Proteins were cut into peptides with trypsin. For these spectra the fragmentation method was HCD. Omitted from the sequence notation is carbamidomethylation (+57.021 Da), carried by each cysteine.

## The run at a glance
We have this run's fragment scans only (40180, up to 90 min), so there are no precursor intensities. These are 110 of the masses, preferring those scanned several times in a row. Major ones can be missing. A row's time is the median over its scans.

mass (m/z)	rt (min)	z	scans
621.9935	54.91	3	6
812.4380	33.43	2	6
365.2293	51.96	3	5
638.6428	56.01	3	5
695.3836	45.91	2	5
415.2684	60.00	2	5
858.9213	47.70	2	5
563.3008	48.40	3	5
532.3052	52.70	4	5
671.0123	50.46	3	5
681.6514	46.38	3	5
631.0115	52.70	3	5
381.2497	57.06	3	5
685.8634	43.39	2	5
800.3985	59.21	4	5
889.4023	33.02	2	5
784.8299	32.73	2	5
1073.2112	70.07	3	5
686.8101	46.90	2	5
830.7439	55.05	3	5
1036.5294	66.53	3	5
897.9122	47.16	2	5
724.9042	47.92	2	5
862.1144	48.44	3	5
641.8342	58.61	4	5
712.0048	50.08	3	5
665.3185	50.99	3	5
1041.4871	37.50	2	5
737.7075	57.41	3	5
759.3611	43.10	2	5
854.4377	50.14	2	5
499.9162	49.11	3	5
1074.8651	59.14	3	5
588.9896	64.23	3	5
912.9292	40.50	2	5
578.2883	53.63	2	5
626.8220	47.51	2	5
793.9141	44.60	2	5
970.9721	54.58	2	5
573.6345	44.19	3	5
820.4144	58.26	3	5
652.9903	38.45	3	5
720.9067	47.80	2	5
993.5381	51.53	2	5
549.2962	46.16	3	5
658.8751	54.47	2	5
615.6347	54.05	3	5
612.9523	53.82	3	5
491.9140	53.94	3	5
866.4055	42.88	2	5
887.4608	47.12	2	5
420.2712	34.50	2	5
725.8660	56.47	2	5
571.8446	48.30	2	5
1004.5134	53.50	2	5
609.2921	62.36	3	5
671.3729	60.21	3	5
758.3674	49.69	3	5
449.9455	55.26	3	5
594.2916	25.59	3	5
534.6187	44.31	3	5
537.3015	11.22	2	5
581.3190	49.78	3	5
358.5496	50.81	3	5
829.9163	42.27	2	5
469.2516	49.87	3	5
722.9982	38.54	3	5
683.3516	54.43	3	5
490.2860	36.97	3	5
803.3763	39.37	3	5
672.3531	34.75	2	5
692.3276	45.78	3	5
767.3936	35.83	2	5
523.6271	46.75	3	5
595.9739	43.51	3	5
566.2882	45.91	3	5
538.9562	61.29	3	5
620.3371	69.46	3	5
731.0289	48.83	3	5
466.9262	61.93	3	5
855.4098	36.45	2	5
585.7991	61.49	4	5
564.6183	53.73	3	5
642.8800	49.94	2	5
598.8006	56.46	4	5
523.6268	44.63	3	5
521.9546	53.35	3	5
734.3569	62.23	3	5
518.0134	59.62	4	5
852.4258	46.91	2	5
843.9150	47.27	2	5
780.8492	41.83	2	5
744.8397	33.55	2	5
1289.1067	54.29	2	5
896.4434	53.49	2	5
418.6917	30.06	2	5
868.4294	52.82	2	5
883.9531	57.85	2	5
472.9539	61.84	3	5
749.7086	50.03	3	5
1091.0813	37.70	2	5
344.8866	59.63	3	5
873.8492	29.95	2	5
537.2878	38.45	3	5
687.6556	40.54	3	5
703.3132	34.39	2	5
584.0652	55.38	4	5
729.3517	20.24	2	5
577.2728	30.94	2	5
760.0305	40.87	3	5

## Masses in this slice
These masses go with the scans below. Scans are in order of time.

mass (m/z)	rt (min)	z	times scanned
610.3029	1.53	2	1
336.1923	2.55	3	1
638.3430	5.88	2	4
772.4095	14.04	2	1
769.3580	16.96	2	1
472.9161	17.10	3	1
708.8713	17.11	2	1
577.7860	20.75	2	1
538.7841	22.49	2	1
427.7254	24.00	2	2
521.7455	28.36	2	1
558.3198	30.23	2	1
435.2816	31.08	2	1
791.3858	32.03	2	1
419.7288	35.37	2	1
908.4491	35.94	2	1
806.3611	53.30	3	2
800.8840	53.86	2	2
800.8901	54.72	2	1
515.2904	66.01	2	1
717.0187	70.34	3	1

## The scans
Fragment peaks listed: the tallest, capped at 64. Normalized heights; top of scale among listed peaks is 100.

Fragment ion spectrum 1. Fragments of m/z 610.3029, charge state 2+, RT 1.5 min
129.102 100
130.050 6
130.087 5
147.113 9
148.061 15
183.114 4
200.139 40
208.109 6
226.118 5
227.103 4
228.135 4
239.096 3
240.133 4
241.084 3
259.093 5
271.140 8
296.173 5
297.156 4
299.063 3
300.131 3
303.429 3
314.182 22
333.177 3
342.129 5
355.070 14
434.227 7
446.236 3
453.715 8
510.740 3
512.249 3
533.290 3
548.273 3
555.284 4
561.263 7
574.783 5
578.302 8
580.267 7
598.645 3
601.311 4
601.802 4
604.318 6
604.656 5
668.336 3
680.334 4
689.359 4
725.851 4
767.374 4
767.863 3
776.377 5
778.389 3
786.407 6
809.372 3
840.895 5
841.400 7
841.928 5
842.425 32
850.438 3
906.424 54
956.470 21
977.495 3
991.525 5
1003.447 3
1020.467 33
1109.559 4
Hits:
* AKNPEM[+15.9949]VTGEK (near certain)
Marked peaks: 147.113 is y1, 333.177 is y3, 434.227 is y4, 533.290 is y5, 680.334 is y6, 809.372 is y7, 906.424 is y8, 453.715 is y8++, 1020.467 is y9, 510.740 is y9++, 574.783 is y10++, 200.139 is b2, 314.182 is b3, 129.102 is y1-H2O, 130.087 is y1-NH3, 842.425 is y8-CH4SO, 956.470 is y9-CH4SO, 1003.447 is y9-NH3, 183.114 is b2-NH3, 296.173 is b3-H2O, 297.156 is b3-NH3, 578.302 is p-CH4SO++

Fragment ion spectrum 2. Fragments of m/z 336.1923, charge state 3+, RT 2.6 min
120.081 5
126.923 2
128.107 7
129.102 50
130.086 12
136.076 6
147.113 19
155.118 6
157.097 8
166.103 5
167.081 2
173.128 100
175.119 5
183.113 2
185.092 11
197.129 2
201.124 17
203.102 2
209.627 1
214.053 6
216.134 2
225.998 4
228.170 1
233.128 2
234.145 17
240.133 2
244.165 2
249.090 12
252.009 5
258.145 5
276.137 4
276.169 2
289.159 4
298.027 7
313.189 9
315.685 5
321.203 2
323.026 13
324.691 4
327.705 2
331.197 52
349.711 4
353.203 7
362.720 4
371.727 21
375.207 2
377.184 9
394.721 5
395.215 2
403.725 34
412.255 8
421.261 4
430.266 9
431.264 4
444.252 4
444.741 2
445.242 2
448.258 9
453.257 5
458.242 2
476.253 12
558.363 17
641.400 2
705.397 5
Hits:
* TVTM[+15.9949]KVPSK (near certain)
Marked peaks: 147.113 is y1, 234.145 is y2, 331.197 is y3, 166.103 is y3++, 430.266 is y4, 558.363 is y5, 705.397 is y6, 353.203 is y6++, 403.725 is y7++, 453.257 is y8++, 201.124 is b2, 129.102 is y1-H2O, 130.086 is y1-NH3, 216.134 is y2-H2O, 313.189 is y3-H2O, 157.097 is y3-H2O++, 412.255 is y4-H2O, 641.400 is y6-CH4SO, 321.203 is y6-CH4SO++, 371.727 is y7-CH4SO++, 394.721 is y7-H2O++, 395.215 is y7-NH3++, 421.261 is y8-CH4SO++, 444.252 is y8-H2O++, 183.113 is b2-H2O, 173.128 is a2, 167.081 is PS-H2O internal, 185.092 is PS internal, 197.129 is VP internal, 228.170 is KV internal, 249.090 is TM[+15.9949] internal, 276.137 is M[+15.9949]K internal, 375.207 is M[+15.9949]KV internal, 377.184 is TM[+15.9949]K internal, 476.253 is VTM[+15.9949]K internal

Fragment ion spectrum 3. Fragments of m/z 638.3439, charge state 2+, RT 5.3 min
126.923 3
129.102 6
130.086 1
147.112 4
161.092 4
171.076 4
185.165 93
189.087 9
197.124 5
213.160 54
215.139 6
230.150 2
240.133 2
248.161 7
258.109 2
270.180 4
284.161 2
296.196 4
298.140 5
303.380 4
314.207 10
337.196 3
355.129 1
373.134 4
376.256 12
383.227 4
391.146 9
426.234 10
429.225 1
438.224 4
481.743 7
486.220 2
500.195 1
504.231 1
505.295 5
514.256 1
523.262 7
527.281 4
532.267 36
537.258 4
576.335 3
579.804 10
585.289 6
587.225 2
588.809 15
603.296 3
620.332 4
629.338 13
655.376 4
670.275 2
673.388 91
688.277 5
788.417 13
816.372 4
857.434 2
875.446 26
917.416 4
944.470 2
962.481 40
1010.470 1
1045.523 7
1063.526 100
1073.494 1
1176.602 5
Hits:
* VLTSSDPAEKTK (near certain)
Marked peaks: 147.112 is y1, 248.161 is y2, 376.256 is y3, 505.295 is y4, 576.335 is y5, 673.388 is y6, 337.196 is y6++, 788.417 is y7, 875.446 is y8, 438.224 is y8++, 962.481 is y9, 481.743 is y9++, 1063.526 is y10, 532.267 is y10++, 1176.602 is y11, 588.809 is y11++, 213.160 is b2, 314.207 is b3, 603.296 is b6, 129.102 is y1-H2O, 130.086 is y1-NH3, 230.150 is y2-H2O, 655.376 is y6-H2O, 857.434 is y8-H2O, 429.225 is y8-H2O++, 944.470 is y9-H2O, 1045.523 is y10-H2O, 523.262 is y10-H2O++, 579.804 is y11-H2O++, 296.196 is b3-H2O, 383.227 is b4-H2O, 585.289 is b6-H2O, 185.165 is a2, 629.338 is p-H2O++, 161.092 is TS-CO internal, 171.076 is TS-H2O internal, 189.087 is TS internal, 215.139 is LT internal, 298.140 is PAE internal, 391.146 is TSSD internal, 426.234 is PAEK internal, 527.281 is PAEKT internal

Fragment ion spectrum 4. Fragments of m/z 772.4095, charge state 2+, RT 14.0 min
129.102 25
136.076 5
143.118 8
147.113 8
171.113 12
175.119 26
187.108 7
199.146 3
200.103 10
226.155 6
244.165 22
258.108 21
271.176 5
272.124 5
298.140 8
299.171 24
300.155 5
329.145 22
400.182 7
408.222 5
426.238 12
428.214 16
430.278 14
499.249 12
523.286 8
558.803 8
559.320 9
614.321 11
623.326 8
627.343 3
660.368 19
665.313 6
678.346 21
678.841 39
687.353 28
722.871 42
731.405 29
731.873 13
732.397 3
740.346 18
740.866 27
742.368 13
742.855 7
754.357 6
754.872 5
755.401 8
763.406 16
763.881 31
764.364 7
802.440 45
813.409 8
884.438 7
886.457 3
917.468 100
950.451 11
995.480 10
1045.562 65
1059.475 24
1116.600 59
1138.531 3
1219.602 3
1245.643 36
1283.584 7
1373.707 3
Hits:
* VAQEAKDAATEAAIR (near certain)
Marked peaks: 175.119 is y1, 430.278 is y4, 559.320 is y5, 660.368 is y6, 731.405 is y7, 802.440 is y8, 917.468 is y9, 1045.562 is y10, 523.286 is y10++, 1116.600 is y11, 558.803 is y11++, 1245.643 is y12, 623.326 is y12++, 1373.707 is y13, 687.353 is y13++, 722.871 is y14++, 171.113 is b2, 299.171 is b3, 428.214 is b4, 499.249 is b5, 627.343 is b6, 742.368 is b7, 813.409 is b8, 884.438 is b9, 614.321 is y12-H2O++, 678.346 is y13-H2O++, 678.841 is y13-NH3++, 143.118 is a2, 271.176 is a3, 763.406 is p-H2O++, 200.103 is AQ internal, 258.108 is QE internal, 272.124 is EAA internal, 329.145 is AQE internal, 400.182 is AQEA internal

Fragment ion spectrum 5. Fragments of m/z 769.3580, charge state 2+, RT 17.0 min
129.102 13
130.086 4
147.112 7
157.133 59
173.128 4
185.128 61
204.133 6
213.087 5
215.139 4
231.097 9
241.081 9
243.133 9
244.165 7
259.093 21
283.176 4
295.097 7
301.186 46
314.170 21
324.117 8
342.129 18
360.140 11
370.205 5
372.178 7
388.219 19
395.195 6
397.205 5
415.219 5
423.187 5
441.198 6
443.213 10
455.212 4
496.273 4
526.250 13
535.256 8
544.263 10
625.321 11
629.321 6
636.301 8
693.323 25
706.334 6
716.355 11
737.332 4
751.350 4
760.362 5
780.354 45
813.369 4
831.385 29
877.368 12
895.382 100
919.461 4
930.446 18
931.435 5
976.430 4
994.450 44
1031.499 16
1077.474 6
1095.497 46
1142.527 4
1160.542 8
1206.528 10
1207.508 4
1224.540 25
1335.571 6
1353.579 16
Hits:
* ALEETVDSGTM[+15.9949]SPGK (near certain)
Marked peaks: 147.112 is y1, 204.133 is y2, 301.186 is y3, 388.219 is y4, 535.256 is y5, 636.301 is y6, 693.323 is y7, 780.354 is y8, 895.382 is y9, 994.450 is y10, 1095.497 is y11, 1224.540 is y12, 1353.579 is y13, 185.128 is b2, 314.170 is b3, 443.213 is b4, 544.263 is b5, 129.102 is y1-H2O, 130.086 is y1-NH3, 283.176 is y3-H2O, 370.205 is y4-H2O, 629.321 is y7-CH4SO, 716.355 is y8-CH4SO, 831.385 is y9-CH4SO, 877.368 is y9-H2O, 930.446 is y10-CH4SO, 1031.499 is y11-CH4SO, 1160.542 is y12-CH4SO, 1206.528 is y12-H2O, 1207.508 is y12-NH3, 1335.571 is y13-H2O, 526.250 is b5-H2O, 625.321 is b6-H2O, 157.133 is a2, 415.219 is a4, 213.087 is ET-H2O internal, 215.139 is LE-CO internal, 231.097 is ET internal, 241.081 is EE-H2O internal, 243.133 is LE internal, 259.093 is EE internal, 342.129 is EET-H2O internal, 360.140 is EET internal, 372.178 is LEE internal

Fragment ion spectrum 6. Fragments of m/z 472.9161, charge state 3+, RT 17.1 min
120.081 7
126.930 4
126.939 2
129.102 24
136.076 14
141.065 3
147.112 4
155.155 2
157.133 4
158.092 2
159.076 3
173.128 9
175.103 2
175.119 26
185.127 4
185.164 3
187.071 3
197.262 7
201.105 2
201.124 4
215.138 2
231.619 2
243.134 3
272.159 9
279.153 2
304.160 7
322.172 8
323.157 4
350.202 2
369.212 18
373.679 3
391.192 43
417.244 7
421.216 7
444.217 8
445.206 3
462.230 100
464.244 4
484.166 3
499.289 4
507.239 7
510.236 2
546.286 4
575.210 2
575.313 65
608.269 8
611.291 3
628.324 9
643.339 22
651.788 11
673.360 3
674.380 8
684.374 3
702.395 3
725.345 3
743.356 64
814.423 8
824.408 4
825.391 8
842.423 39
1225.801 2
Hits:
* KLEQEDVLASER (near certain)
Marked peaks: 175.119 is y1, 304.160 is y2, 391.192 is y3, 462.230 is y4, 231.619 is y4++, 575.313 is y5, 674.380 is y6, 499.289 is b4, 628.324 is b5, 743.356 is b6, 842.423 is b7, 158.092 is y1-NH3, 444.217 is y4-H2O, 445.206 is y4-NH3, 279.153 is y5-H2O++, 725.345 is b6-H2O, 824.408 is b7-H2O, 825.391 is b7-NH3, 814.423 is a7, 141.065 is AS-H2O internal, 157.133 is LA-CO internal, 159.076 is AS internal, 185.127 is LA internal, 215.138 is LE-CO internal, 243.134 is LE internal, 272.159 is LAS internal

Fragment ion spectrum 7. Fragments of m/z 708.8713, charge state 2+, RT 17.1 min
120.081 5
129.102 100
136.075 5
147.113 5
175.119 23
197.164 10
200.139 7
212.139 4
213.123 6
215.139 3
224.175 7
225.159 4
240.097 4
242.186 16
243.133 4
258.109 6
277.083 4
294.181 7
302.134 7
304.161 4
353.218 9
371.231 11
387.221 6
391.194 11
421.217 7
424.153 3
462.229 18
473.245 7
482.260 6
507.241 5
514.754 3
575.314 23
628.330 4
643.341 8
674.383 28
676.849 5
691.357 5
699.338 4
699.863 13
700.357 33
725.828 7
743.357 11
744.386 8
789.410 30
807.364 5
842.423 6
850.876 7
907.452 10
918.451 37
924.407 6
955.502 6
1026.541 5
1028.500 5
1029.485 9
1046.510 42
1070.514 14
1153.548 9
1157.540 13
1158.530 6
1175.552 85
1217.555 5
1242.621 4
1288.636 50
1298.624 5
Same neutral mass as scan 6, in a different charge state and at about the same time. The peaks in common include that scan's b6, b7, y1, y2, y3, y4, y5 and y6.
Hits:
* KLEQEDVLASER (near certain)
Marked peaks: 175.119 is y1, 304.161 is y2, 391.194 is y3, 462.229 is y4, 575.314 is y5, 674.383 is y6, 789.410 is y7, 918.451 is y8, 1046.510 is y9, 1175.552 is y10, 1288.636 is y11, 242.186 is b2, 371.231 is b3, 628.330 is b5, 743.357 is b6, 842.423 is b7, 955.502 is b8, 1026.541 is b9, 1242.621 is b11, 1028.500 is y9-H2O, 1029.485 is y9-NH3, 514.754 is y9-H2O++, 1157.540 is y10-H2O, 1158.530 is y10-NH3, 224.175 is b2-H2O, 225.159 is b2-NH3, 353.218 is b3-H2O, 482.260 is b4-NH3, 699.863 is p-H2O++, 700.357 is p-NH3++, 215.139 is LE-CO internal, 240.097 is EQ-H2O internal, 243.133 is LE internal, 258.109 is EQ internal
Probably co-isolated: AKM[+15.9949]YYTPEIER (2+, m/z 708.84): 200.139 is b2, 643.341 is y5, 744.386 is y6, 907.452 is y7, 1070.514 is y8, 1217.555 is y9

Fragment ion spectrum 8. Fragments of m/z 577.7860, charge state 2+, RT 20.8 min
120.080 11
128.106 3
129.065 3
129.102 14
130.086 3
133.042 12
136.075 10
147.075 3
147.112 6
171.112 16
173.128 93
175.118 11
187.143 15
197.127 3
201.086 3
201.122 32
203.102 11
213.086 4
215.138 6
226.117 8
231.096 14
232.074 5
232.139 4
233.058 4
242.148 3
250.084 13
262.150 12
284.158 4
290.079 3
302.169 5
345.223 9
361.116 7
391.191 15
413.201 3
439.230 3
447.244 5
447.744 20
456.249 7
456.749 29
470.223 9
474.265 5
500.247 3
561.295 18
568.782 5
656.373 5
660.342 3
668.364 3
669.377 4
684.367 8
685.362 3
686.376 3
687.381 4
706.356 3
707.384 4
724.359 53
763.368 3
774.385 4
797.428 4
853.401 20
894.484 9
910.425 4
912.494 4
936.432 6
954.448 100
Hits:
* TVTEYSELGR (near certain)
Marked peaks: 175.118 is y1, 232.139 is y2, 345.223 is y3, 474.265 is y4, 561.295 is y5, 724.359 is y6, 853.401 is y7, 954.448 is y8, 201.122 is b2, 302.169 is b3, 936.432 is y8-H2O, 284.158 is b3-H2O, 413.201 is b4-H2O, 173.128 is a2, 568.782 is p-H2O++, 171.112 is LG internal, 203.102 is TE-CO internal, 213.086 is TE-H2O internal, 231.096 is TE internal, 136.075 is immonium Y

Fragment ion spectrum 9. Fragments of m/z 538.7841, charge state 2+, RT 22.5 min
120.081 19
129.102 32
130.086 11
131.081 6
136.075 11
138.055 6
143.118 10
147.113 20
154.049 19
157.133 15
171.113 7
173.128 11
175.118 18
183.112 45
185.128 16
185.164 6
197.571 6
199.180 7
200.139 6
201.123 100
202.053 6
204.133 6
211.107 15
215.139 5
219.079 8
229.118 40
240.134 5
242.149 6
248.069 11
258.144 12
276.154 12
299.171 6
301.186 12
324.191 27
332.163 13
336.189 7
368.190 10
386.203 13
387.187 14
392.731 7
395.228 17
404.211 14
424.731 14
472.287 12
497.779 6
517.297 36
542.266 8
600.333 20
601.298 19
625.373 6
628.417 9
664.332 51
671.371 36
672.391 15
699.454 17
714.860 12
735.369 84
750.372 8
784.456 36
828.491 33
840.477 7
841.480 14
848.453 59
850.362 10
Hits:
* EVLAM[+15.9949]IQEK (near certain)
Marked peaks: 147.113 is y1, 276.154 is y2, 404.211 is y3, 517.297 is y4, 664.332 is y5, 735.369 is y6, 368.190 is y6++, 848.453 is y7, 424.731 is y7++, 229.118 is b2, 129.102 is y1-H2O, 130.086 is y1-NH3, 258.144 is y2-H2O, 386.203 is y3-H2O, 387.187 is y3-NH3, 600.333 is y5-CH4SO, 671.371 is y6-CH4SO, 336.189 is y6-CH4SO++, 784.456 is y7-CH4SO, 392.731 is y7-CH4SO++, 211.107 is b2-H2O, 324.191 is b3-H2O, 395.228 is b4-H2O, 542.266 is b5-H2O, 201.123 is a2, 157.133 is LA-CO internal, 185.128 is LA internal, 219.079 is AM[+15.9949] internal, 242.149 is IQ internal, 332.163 is LAM[+15.9949] internal

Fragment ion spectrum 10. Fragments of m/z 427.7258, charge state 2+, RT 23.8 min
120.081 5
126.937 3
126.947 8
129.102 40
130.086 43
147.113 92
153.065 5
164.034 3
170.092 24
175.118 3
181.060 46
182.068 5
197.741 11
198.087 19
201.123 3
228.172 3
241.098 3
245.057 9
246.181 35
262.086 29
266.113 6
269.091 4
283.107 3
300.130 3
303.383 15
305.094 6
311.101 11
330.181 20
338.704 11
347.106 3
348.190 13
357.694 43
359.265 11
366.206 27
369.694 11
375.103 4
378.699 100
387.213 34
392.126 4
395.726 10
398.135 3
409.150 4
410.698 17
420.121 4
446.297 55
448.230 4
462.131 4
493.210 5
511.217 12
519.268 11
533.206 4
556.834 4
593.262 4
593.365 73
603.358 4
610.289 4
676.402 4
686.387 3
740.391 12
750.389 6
Hits:
* NM[+15.9949]FSLVK (near certain)
Marked peaks: 147.113 is y1, 246.181 is y2, 359.265 is y3, 446.297 is y4, 593.365 is y5, 262.086 is b2, 409.150 is b3, 129.102 is y1-H2O, 130.086 is y1-NH3, 228.172 is y2-H2O, 676.402 is y6-CH4SO, 198.087 is b2-CH4SO, 245.057 is b2-NH3, 392.126 is b3-NH3, 395.726 is p-CH4SO++, 330.181 is FSL-H2O internal, 348.190 is FSL internal, 120.081 is immonium F

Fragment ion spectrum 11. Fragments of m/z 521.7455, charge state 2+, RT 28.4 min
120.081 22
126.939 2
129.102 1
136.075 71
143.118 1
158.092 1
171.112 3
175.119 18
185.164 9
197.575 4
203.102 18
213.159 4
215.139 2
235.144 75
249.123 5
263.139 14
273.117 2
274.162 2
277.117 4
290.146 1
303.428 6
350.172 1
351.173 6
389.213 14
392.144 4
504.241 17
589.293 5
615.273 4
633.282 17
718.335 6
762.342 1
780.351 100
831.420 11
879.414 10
Hits:
* YVFEDVDR (near certain)
Marked peaks: 175.119 is y1, 290.146 is y2, 389.213 is y3, 504.241 is y4, 633.282 is y5, 780.351 is y6, 879.414 is y7, 263.139 is b2, 158.092 is y1-NH3, 273.117 is y2-NH3, 615.273 is y5-H2O, 762.342 is y6-H2O, 235.144 is a2, 249.123 is FE-CO internal, 277.117 is FE internal, 392.144 is FED internal, 120.081 is immonium F, 136.075 is immonium Y

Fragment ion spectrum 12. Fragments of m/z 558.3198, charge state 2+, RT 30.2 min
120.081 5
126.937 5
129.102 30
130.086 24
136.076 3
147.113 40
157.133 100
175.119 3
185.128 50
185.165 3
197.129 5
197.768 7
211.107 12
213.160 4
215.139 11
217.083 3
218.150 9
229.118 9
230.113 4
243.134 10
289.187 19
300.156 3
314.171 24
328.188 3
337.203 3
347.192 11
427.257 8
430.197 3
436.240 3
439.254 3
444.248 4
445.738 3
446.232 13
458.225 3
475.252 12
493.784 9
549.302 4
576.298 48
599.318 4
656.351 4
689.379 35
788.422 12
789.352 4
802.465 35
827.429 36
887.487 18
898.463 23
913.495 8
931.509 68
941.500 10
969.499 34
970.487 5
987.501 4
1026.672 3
Hits:
* AIELITQAEK (near certain)
Marked peaks: 147.113 is y1, 347.192 is y3, 475.252 is y4, 576.298 is y5, 689.379 is y6, 802.465 is y7, 931.509 is y8, 185.128 is b2, 314.171 is b3, 427.257 is b4, 129.102 is y1-H2O, 130.086 is y1-NH3, 458.225 is y4-NH3, 913.495 is y8-H2O, 157.133 is a2, 197.129 is IT-H2O internal, 215.139 is IT internal, 230.113 is TQ internal, 243.134 is IE internal

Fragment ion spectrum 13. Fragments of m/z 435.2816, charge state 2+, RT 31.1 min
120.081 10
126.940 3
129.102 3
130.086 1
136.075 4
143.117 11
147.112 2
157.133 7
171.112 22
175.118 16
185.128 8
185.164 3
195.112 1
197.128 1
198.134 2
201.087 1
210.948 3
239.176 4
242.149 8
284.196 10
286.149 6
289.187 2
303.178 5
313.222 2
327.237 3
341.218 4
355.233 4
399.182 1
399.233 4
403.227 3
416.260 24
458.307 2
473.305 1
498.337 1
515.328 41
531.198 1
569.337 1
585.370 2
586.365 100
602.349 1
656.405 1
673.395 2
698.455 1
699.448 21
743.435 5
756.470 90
Hits:
* IGIAVIQR (near certain)
Marked peaks: 175.118 is y1, 303.178 is y2, 416.260 is y3, 515.328 is y4, 586.365 is y5, 699.448 is y6, 756.470 is y7, 171.112 is b2, 284.196 is b3, 355.233 is b4, 286.149 is y2-NH3, 399.233 is y3-NH3, 569.337 is y5-NH3, 143.117 is a2, 327.237 is a4, 157.133 is IA-CO internal, 185.128 is IA internal, 242.149 is IQ internal, 341.218 is VIQ internal

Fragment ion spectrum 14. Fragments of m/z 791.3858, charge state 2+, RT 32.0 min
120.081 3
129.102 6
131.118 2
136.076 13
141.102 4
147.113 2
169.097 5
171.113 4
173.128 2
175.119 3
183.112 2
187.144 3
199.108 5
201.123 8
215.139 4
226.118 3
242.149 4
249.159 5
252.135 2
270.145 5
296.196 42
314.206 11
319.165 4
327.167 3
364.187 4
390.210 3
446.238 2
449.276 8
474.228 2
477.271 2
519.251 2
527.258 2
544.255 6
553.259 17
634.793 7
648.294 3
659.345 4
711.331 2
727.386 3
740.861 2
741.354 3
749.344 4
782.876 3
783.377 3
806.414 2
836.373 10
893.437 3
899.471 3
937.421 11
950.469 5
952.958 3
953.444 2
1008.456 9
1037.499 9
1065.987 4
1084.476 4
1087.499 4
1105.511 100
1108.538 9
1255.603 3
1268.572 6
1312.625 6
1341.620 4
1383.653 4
Hits:
* TPAGFASGSFGPTTAGR (near certain)
Marked peaks: 175.119 is y1, 659.345 is y7, 806.414 is y8, 893.437 is y9, 950.469 is y10, 1037.499 is y11, 519.251 is y11++, 1108.538 is y12, 1255.603 is y13, 1312.625 is y14, 1383.653 is y15, 740.861 is y16++, 199.108 is b2, 270.145 is b3, 327.167 is b4, 474.228 is b5, 648.294 is y14-NH3++, 252.135 is b3-H2O, 527.258 is b6-H2O, 171.113 is a2, 242.149 is a3, 446.238 is a5, 782.876 is p-NH3++, 226.118 is PAG internal, 120.081 is immonium F, 783.377 is p-NH3++ iso1

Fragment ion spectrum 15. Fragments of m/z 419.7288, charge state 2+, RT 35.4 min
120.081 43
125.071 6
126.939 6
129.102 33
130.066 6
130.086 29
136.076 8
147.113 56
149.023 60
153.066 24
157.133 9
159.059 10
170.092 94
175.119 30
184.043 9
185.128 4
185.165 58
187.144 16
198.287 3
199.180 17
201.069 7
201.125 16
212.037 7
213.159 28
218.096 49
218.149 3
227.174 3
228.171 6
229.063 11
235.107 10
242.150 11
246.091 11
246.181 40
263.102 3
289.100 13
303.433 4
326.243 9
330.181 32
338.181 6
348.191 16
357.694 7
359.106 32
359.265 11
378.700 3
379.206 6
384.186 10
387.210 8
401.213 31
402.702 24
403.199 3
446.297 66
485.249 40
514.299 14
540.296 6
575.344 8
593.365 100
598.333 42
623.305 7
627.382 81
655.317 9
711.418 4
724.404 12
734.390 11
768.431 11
Relative to scan 10, this peptide measures about 15.99 Da lighter. The peaks in common include scan 10's y1, y2, y3, y4 and y5. Moved by the same mass: scan 10's b2 to 246.091.
Hits:
* NMFSLVK (near certain)
Marked peaks: 147.113 is y1, 246.181 is y2, 359.265 is y3, 446.297 is y4, 593.365 is y5, 724.404 is y6, 246.091 is b2, 129.102 is y1-H2O, 130.086 is y1-NH3, 228.171 is y2-H2O, 229.063 is b2-NH3, 218.096 is a2, 330.181 is FSL-H2O internal, 348.191 is FSL internal, 120.081 is immonium F

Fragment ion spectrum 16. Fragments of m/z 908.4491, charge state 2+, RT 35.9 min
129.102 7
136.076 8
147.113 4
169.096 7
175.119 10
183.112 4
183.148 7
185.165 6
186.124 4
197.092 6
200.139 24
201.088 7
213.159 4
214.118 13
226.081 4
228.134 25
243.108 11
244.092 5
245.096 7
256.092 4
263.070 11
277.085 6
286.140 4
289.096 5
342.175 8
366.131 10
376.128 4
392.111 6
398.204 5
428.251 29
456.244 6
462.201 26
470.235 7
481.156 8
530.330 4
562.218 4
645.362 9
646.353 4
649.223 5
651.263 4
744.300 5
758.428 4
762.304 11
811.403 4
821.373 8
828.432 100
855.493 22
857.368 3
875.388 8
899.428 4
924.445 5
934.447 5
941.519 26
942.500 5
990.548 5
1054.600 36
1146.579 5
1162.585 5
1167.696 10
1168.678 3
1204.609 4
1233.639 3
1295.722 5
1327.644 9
Hits:
* DSASCQIIIPQNQVSR (very likely)
Marked peaks: 175.119 is y1, 828.432 is y7, 941.519 is y8, 1054.600 is y9, 1167.696 is y10, 1295.722 is y11, 649.223 is b6, 762.304 is b7, 875.388 is b8, 1327.644 is b12, 811.403 is y7-NH3, 256.092 is b3-H2O, 744.300 is b7-H2O, 857.368 is b8-H2O, 342.175 is NQV internal, 376.128 is SCQ internal, 470.235 is QNQV internal

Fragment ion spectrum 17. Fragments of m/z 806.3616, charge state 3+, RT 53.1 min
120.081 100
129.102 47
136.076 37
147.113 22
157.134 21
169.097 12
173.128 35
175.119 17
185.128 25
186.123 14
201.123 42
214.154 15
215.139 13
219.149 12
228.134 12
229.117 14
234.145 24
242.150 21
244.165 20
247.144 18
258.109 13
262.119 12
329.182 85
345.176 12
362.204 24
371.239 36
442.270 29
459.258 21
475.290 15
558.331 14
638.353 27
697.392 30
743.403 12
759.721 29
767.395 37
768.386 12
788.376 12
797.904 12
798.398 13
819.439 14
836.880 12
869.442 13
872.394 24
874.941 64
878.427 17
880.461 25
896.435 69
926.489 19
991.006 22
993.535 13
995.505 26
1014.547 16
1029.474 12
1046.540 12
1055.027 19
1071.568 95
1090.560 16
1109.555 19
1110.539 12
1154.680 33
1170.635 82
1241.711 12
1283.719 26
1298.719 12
Hits:
* LAEGSAEEDDSGFNVEEYLQSK (very likely)
Marked peaks: 147.113 is y1, 234.145 is y2, 362.204 is y3, 475.290 is y4, 638.353 is y5, 767.395 is y6, 896.435 is y7, 995.505 is y8, 1109.555 is y9, 185.128 is b2, 129.102 is y1-H2O, 345.176 is y3-NH3, 878.427 is y7-H2O, 157.134 is a2, 258.109 is AEG internal, 329.182 is LQS internal, 120.081 is immonium F, 136.076 is immonium Y

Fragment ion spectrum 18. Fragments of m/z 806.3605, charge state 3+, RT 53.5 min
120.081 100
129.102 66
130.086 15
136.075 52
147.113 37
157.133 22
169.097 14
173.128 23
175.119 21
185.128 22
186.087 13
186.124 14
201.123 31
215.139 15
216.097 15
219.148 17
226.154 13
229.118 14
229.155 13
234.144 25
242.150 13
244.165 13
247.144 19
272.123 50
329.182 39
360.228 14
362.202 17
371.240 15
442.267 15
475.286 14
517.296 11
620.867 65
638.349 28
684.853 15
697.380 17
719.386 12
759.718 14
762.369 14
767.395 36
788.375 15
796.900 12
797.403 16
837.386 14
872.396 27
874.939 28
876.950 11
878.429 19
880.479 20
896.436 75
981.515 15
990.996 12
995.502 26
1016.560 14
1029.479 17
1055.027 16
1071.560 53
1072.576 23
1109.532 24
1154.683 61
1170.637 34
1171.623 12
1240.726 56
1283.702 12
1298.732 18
The same precursor as scan 17 and at about the same time. The peaks in common include that scan's y1, y2, y3, y4, y5, y6, y7 and y8.
Hits:
* LAEGSAEEDDSGFNVEEYLQSK (very likely)
Marked peaks: 147.113 is y1, 234.144 is y2, 362.202 is y3, 475.286 is y4, 638.349 is y5, 767.395 is y6, 896.436 is y7, 995.502 is y8, 185.128 is b2, 129.102 is y1-H2O, 130.086 is y1-NH3, 878.429 is y7-H2O, 157.133 is a2, 216.097 is GSA internal, 329.182 is LQS internal, 120.081 is immonium F, 136.075 is immonium Y

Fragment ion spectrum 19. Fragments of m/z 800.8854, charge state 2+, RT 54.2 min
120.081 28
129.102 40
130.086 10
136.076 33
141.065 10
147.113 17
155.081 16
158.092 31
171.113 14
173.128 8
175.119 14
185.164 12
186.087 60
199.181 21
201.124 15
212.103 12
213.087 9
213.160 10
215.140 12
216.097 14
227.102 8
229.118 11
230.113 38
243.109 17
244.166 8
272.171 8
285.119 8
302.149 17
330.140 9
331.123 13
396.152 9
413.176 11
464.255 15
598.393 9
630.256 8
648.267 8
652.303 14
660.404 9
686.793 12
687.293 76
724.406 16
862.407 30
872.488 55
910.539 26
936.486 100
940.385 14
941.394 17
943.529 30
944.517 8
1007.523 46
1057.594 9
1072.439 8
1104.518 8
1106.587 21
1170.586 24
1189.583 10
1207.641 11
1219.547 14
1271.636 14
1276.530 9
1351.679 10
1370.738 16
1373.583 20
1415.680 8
Hits:
* NAGSTYAPDFLGM[+15.9949]LK (near certain)
Marked peaks: 147.113 is y1, 464.255 is y4, 724.406 is y6, 936.486 is y8, 1007.523 is y9, 1170.586 is y10, 1271.636 is y11, 1415.680 is y13, 186.087 is b2, 243.109 is b3, 330.140 is b4, 129.102 is y1-H2O, 130.086 is y1-NH3, 660.404 is y6-CH4SO, 872.488 is y8-CH4SO, 943.529 is y9-CH4SO, 1106.587 is y10-CH4SO, 1207.641 is y11-CH4SO, 413.176 is b5-H2O, 648.267 is b7-NH3, 158.092 is a2, 216.097 is AGS internal, 120.081 is immonium F, 136.076 is immonium Y

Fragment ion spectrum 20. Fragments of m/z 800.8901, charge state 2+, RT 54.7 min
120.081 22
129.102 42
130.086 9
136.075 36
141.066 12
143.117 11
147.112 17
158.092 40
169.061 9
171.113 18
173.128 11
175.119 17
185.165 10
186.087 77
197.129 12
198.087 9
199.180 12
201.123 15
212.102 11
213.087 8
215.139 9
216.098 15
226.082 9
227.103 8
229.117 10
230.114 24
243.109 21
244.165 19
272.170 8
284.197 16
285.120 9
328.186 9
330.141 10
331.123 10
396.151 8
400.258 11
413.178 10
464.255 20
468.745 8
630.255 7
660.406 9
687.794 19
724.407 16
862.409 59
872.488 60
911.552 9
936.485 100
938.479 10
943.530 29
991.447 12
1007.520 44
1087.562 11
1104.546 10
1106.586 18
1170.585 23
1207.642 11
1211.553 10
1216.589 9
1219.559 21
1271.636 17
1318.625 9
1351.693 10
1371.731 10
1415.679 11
The same precursor as scan 19 and at about the same time. The peaks in common include that scan's y1, y4, y6, y8, y9, y10, y11 and y13.
Hits:
* NAGSTYAPDFLGM[+15.9949]LK (near certain)
Marked peaks: 147.112 is y1, 464.255 is y4, 724.407 is y6, 936.485 is y8, 468.745 is y8++, 1007.520 is y9, 1170.585 is y10, 1271.636 is y11, 1415.679 is y13, 186.087 is b2, 243.109 is b3, 330.141 is b4, 129.102 is y1-H2O, 130.086 is y1-NH3, 400.258 is y4-CH4SO, 660.406 is y6-CH4SO, 872.488 is y8-CH4SO, 943.530 is y9-CH4SO, 1106.586 is y10-CH4SO, 1207.642 is y11-CH4SO, 1351.693 is y13-CH4SO, 169.061 is b2-NH3, 226.082 is b3-NH3, 413.178 is b5-H2O, 158.092 is a2, 143.117 is LG-CO internal, 171.113 is LG internal, 198.087 is AGS-H2O internal, 213.087 is PD internal, 216.098 is AGS internal, 120.081 is immonium F, 136.075 is immonium Y

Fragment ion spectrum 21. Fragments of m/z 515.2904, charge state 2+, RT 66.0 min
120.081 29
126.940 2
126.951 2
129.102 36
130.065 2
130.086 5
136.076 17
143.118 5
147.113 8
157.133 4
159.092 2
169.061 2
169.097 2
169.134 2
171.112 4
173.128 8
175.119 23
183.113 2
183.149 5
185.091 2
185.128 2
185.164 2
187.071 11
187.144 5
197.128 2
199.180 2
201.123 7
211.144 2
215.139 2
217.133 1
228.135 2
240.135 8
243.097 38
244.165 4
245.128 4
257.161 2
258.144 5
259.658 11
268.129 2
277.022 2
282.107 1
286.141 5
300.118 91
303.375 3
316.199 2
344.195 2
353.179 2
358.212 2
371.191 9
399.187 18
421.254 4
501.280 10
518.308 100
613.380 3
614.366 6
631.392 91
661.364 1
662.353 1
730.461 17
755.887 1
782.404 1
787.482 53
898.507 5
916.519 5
Hits:
* [+42.0106]-AEGVLPFVR (near certain)
Marked peaks: 175.119 is y1, 421.254 is y3, 518.308 is y4, 259.658 is y4++, 631.392 is y5, 316.199 is y5++, 730.461 is y6, 787.482 is y7, 916.519 is y8, 243.097 is b2, 300.118 is b3, 399.187 is b4, 257.161 is y2-NH3, 501.280 is y4-NH3, 614.366 is y5-NH3, 898.507 is y8-H2O, 282.107 is b3-H2O, 371.191 is a4, 169.061 is EG-H2O internal, 183.149 is LP-CO internal, 187.071 is EG internal, 211.144 is LP internal, 217.133 is PF-CO internal, 245.128 is PF internal, 268.129 is EGV-H2O internal, 286.141 is EGV internal, 344.195 is PFV internal, 358.212 is LPF internal, 120.081 is immonium F

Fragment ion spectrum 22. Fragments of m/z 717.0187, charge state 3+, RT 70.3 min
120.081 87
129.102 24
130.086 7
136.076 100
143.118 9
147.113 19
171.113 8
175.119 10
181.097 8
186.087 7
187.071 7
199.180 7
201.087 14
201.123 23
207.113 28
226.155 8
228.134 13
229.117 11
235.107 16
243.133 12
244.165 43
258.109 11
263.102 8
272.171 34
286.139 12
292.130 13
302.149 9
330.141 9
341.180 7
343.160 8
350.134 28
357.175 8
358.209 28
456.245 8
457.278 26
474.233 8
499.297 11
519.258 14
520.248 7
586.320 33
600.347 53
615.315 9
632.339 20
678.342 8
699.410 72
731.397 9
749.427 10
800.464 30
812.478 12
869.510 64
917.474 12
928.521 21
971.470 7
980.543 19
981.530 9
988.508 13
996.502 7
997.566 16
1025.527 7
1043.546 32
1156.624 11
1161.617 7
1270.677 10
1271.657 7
Hits:
* [+42.0106]-ASFDSTDLNLDQTVTNLPR (near certain)
Marked peaks: 175.119 is y1, 272.171 is y2, 499.297 is y4, 600.347 is y5, 699.410 is y6, 800.464 is y7, 928.521 is y8, 1043.546 is y9, 1156.624 is y10, 1270.677 is y11, 201.087 is b2, 330.141 is b3-H2O, 343.160 is DLN internal, 350.134 is SFD internal, 357.175 is LDQ internal, 456.245 is DLNL internal, 120.081 is immonium F
Probably co-isolated: FGSNLIVADAYQGLLEVNPK (3+, m/z 716.72): 147.113 is y1, 244.165 is y2, 292.130 is b3, 358.209 is y3, 457.278 is y4, 519.258 is b5, 586.320 is y5, 632.339 is b6, 869.510 is y8, 917.474 is b9, 988.508 is b10, 997.566 is y9

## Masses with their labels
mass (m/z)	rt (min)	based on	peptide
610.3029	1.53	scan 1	AKNPEM[+15.9949]VTGEK
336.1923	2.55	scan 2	TVTM[+15.9949]KVPSK
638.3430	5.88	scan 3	VLTSSDPAEKTK
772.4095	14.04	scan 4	VAQEAKDAATEAAIR
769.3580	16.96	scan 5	ALEETVDSGTM[+15.9949]SPGK
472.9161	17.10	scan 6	KLEQEDVLASER
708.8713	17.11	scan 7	KLEQEDVLASER
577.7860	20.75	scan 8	TVTEYSELGR
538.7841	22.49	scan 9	EVLAM[+15.9949]IQEK
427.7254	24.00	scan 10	NM[+15.9949]FSLVK
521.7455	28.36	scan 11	YVFEDVDR
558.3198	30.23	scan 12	AIELITQAEK
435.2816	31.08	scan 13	IGIAVIQR
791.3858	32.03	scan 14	TPAGFASGSFGPTTAGR
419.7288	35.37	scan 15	NMFSLVK
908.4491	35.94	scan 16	DSASCQIIIPQNQVSR
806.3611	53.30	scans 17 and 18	LAEGSAEEDDSGFNVEEYLQSK
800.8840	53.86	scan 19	NAGSTYAPDFLGM[+15.9949]LK
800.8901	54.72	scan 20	NAGSTYAPDFLGM[+15.9949]LK
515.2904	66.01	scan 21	[+42.0106]-AEGVLPFVR
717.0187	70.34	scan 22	[+42.0106]-ASFDSTDLNLDQTVTNLPR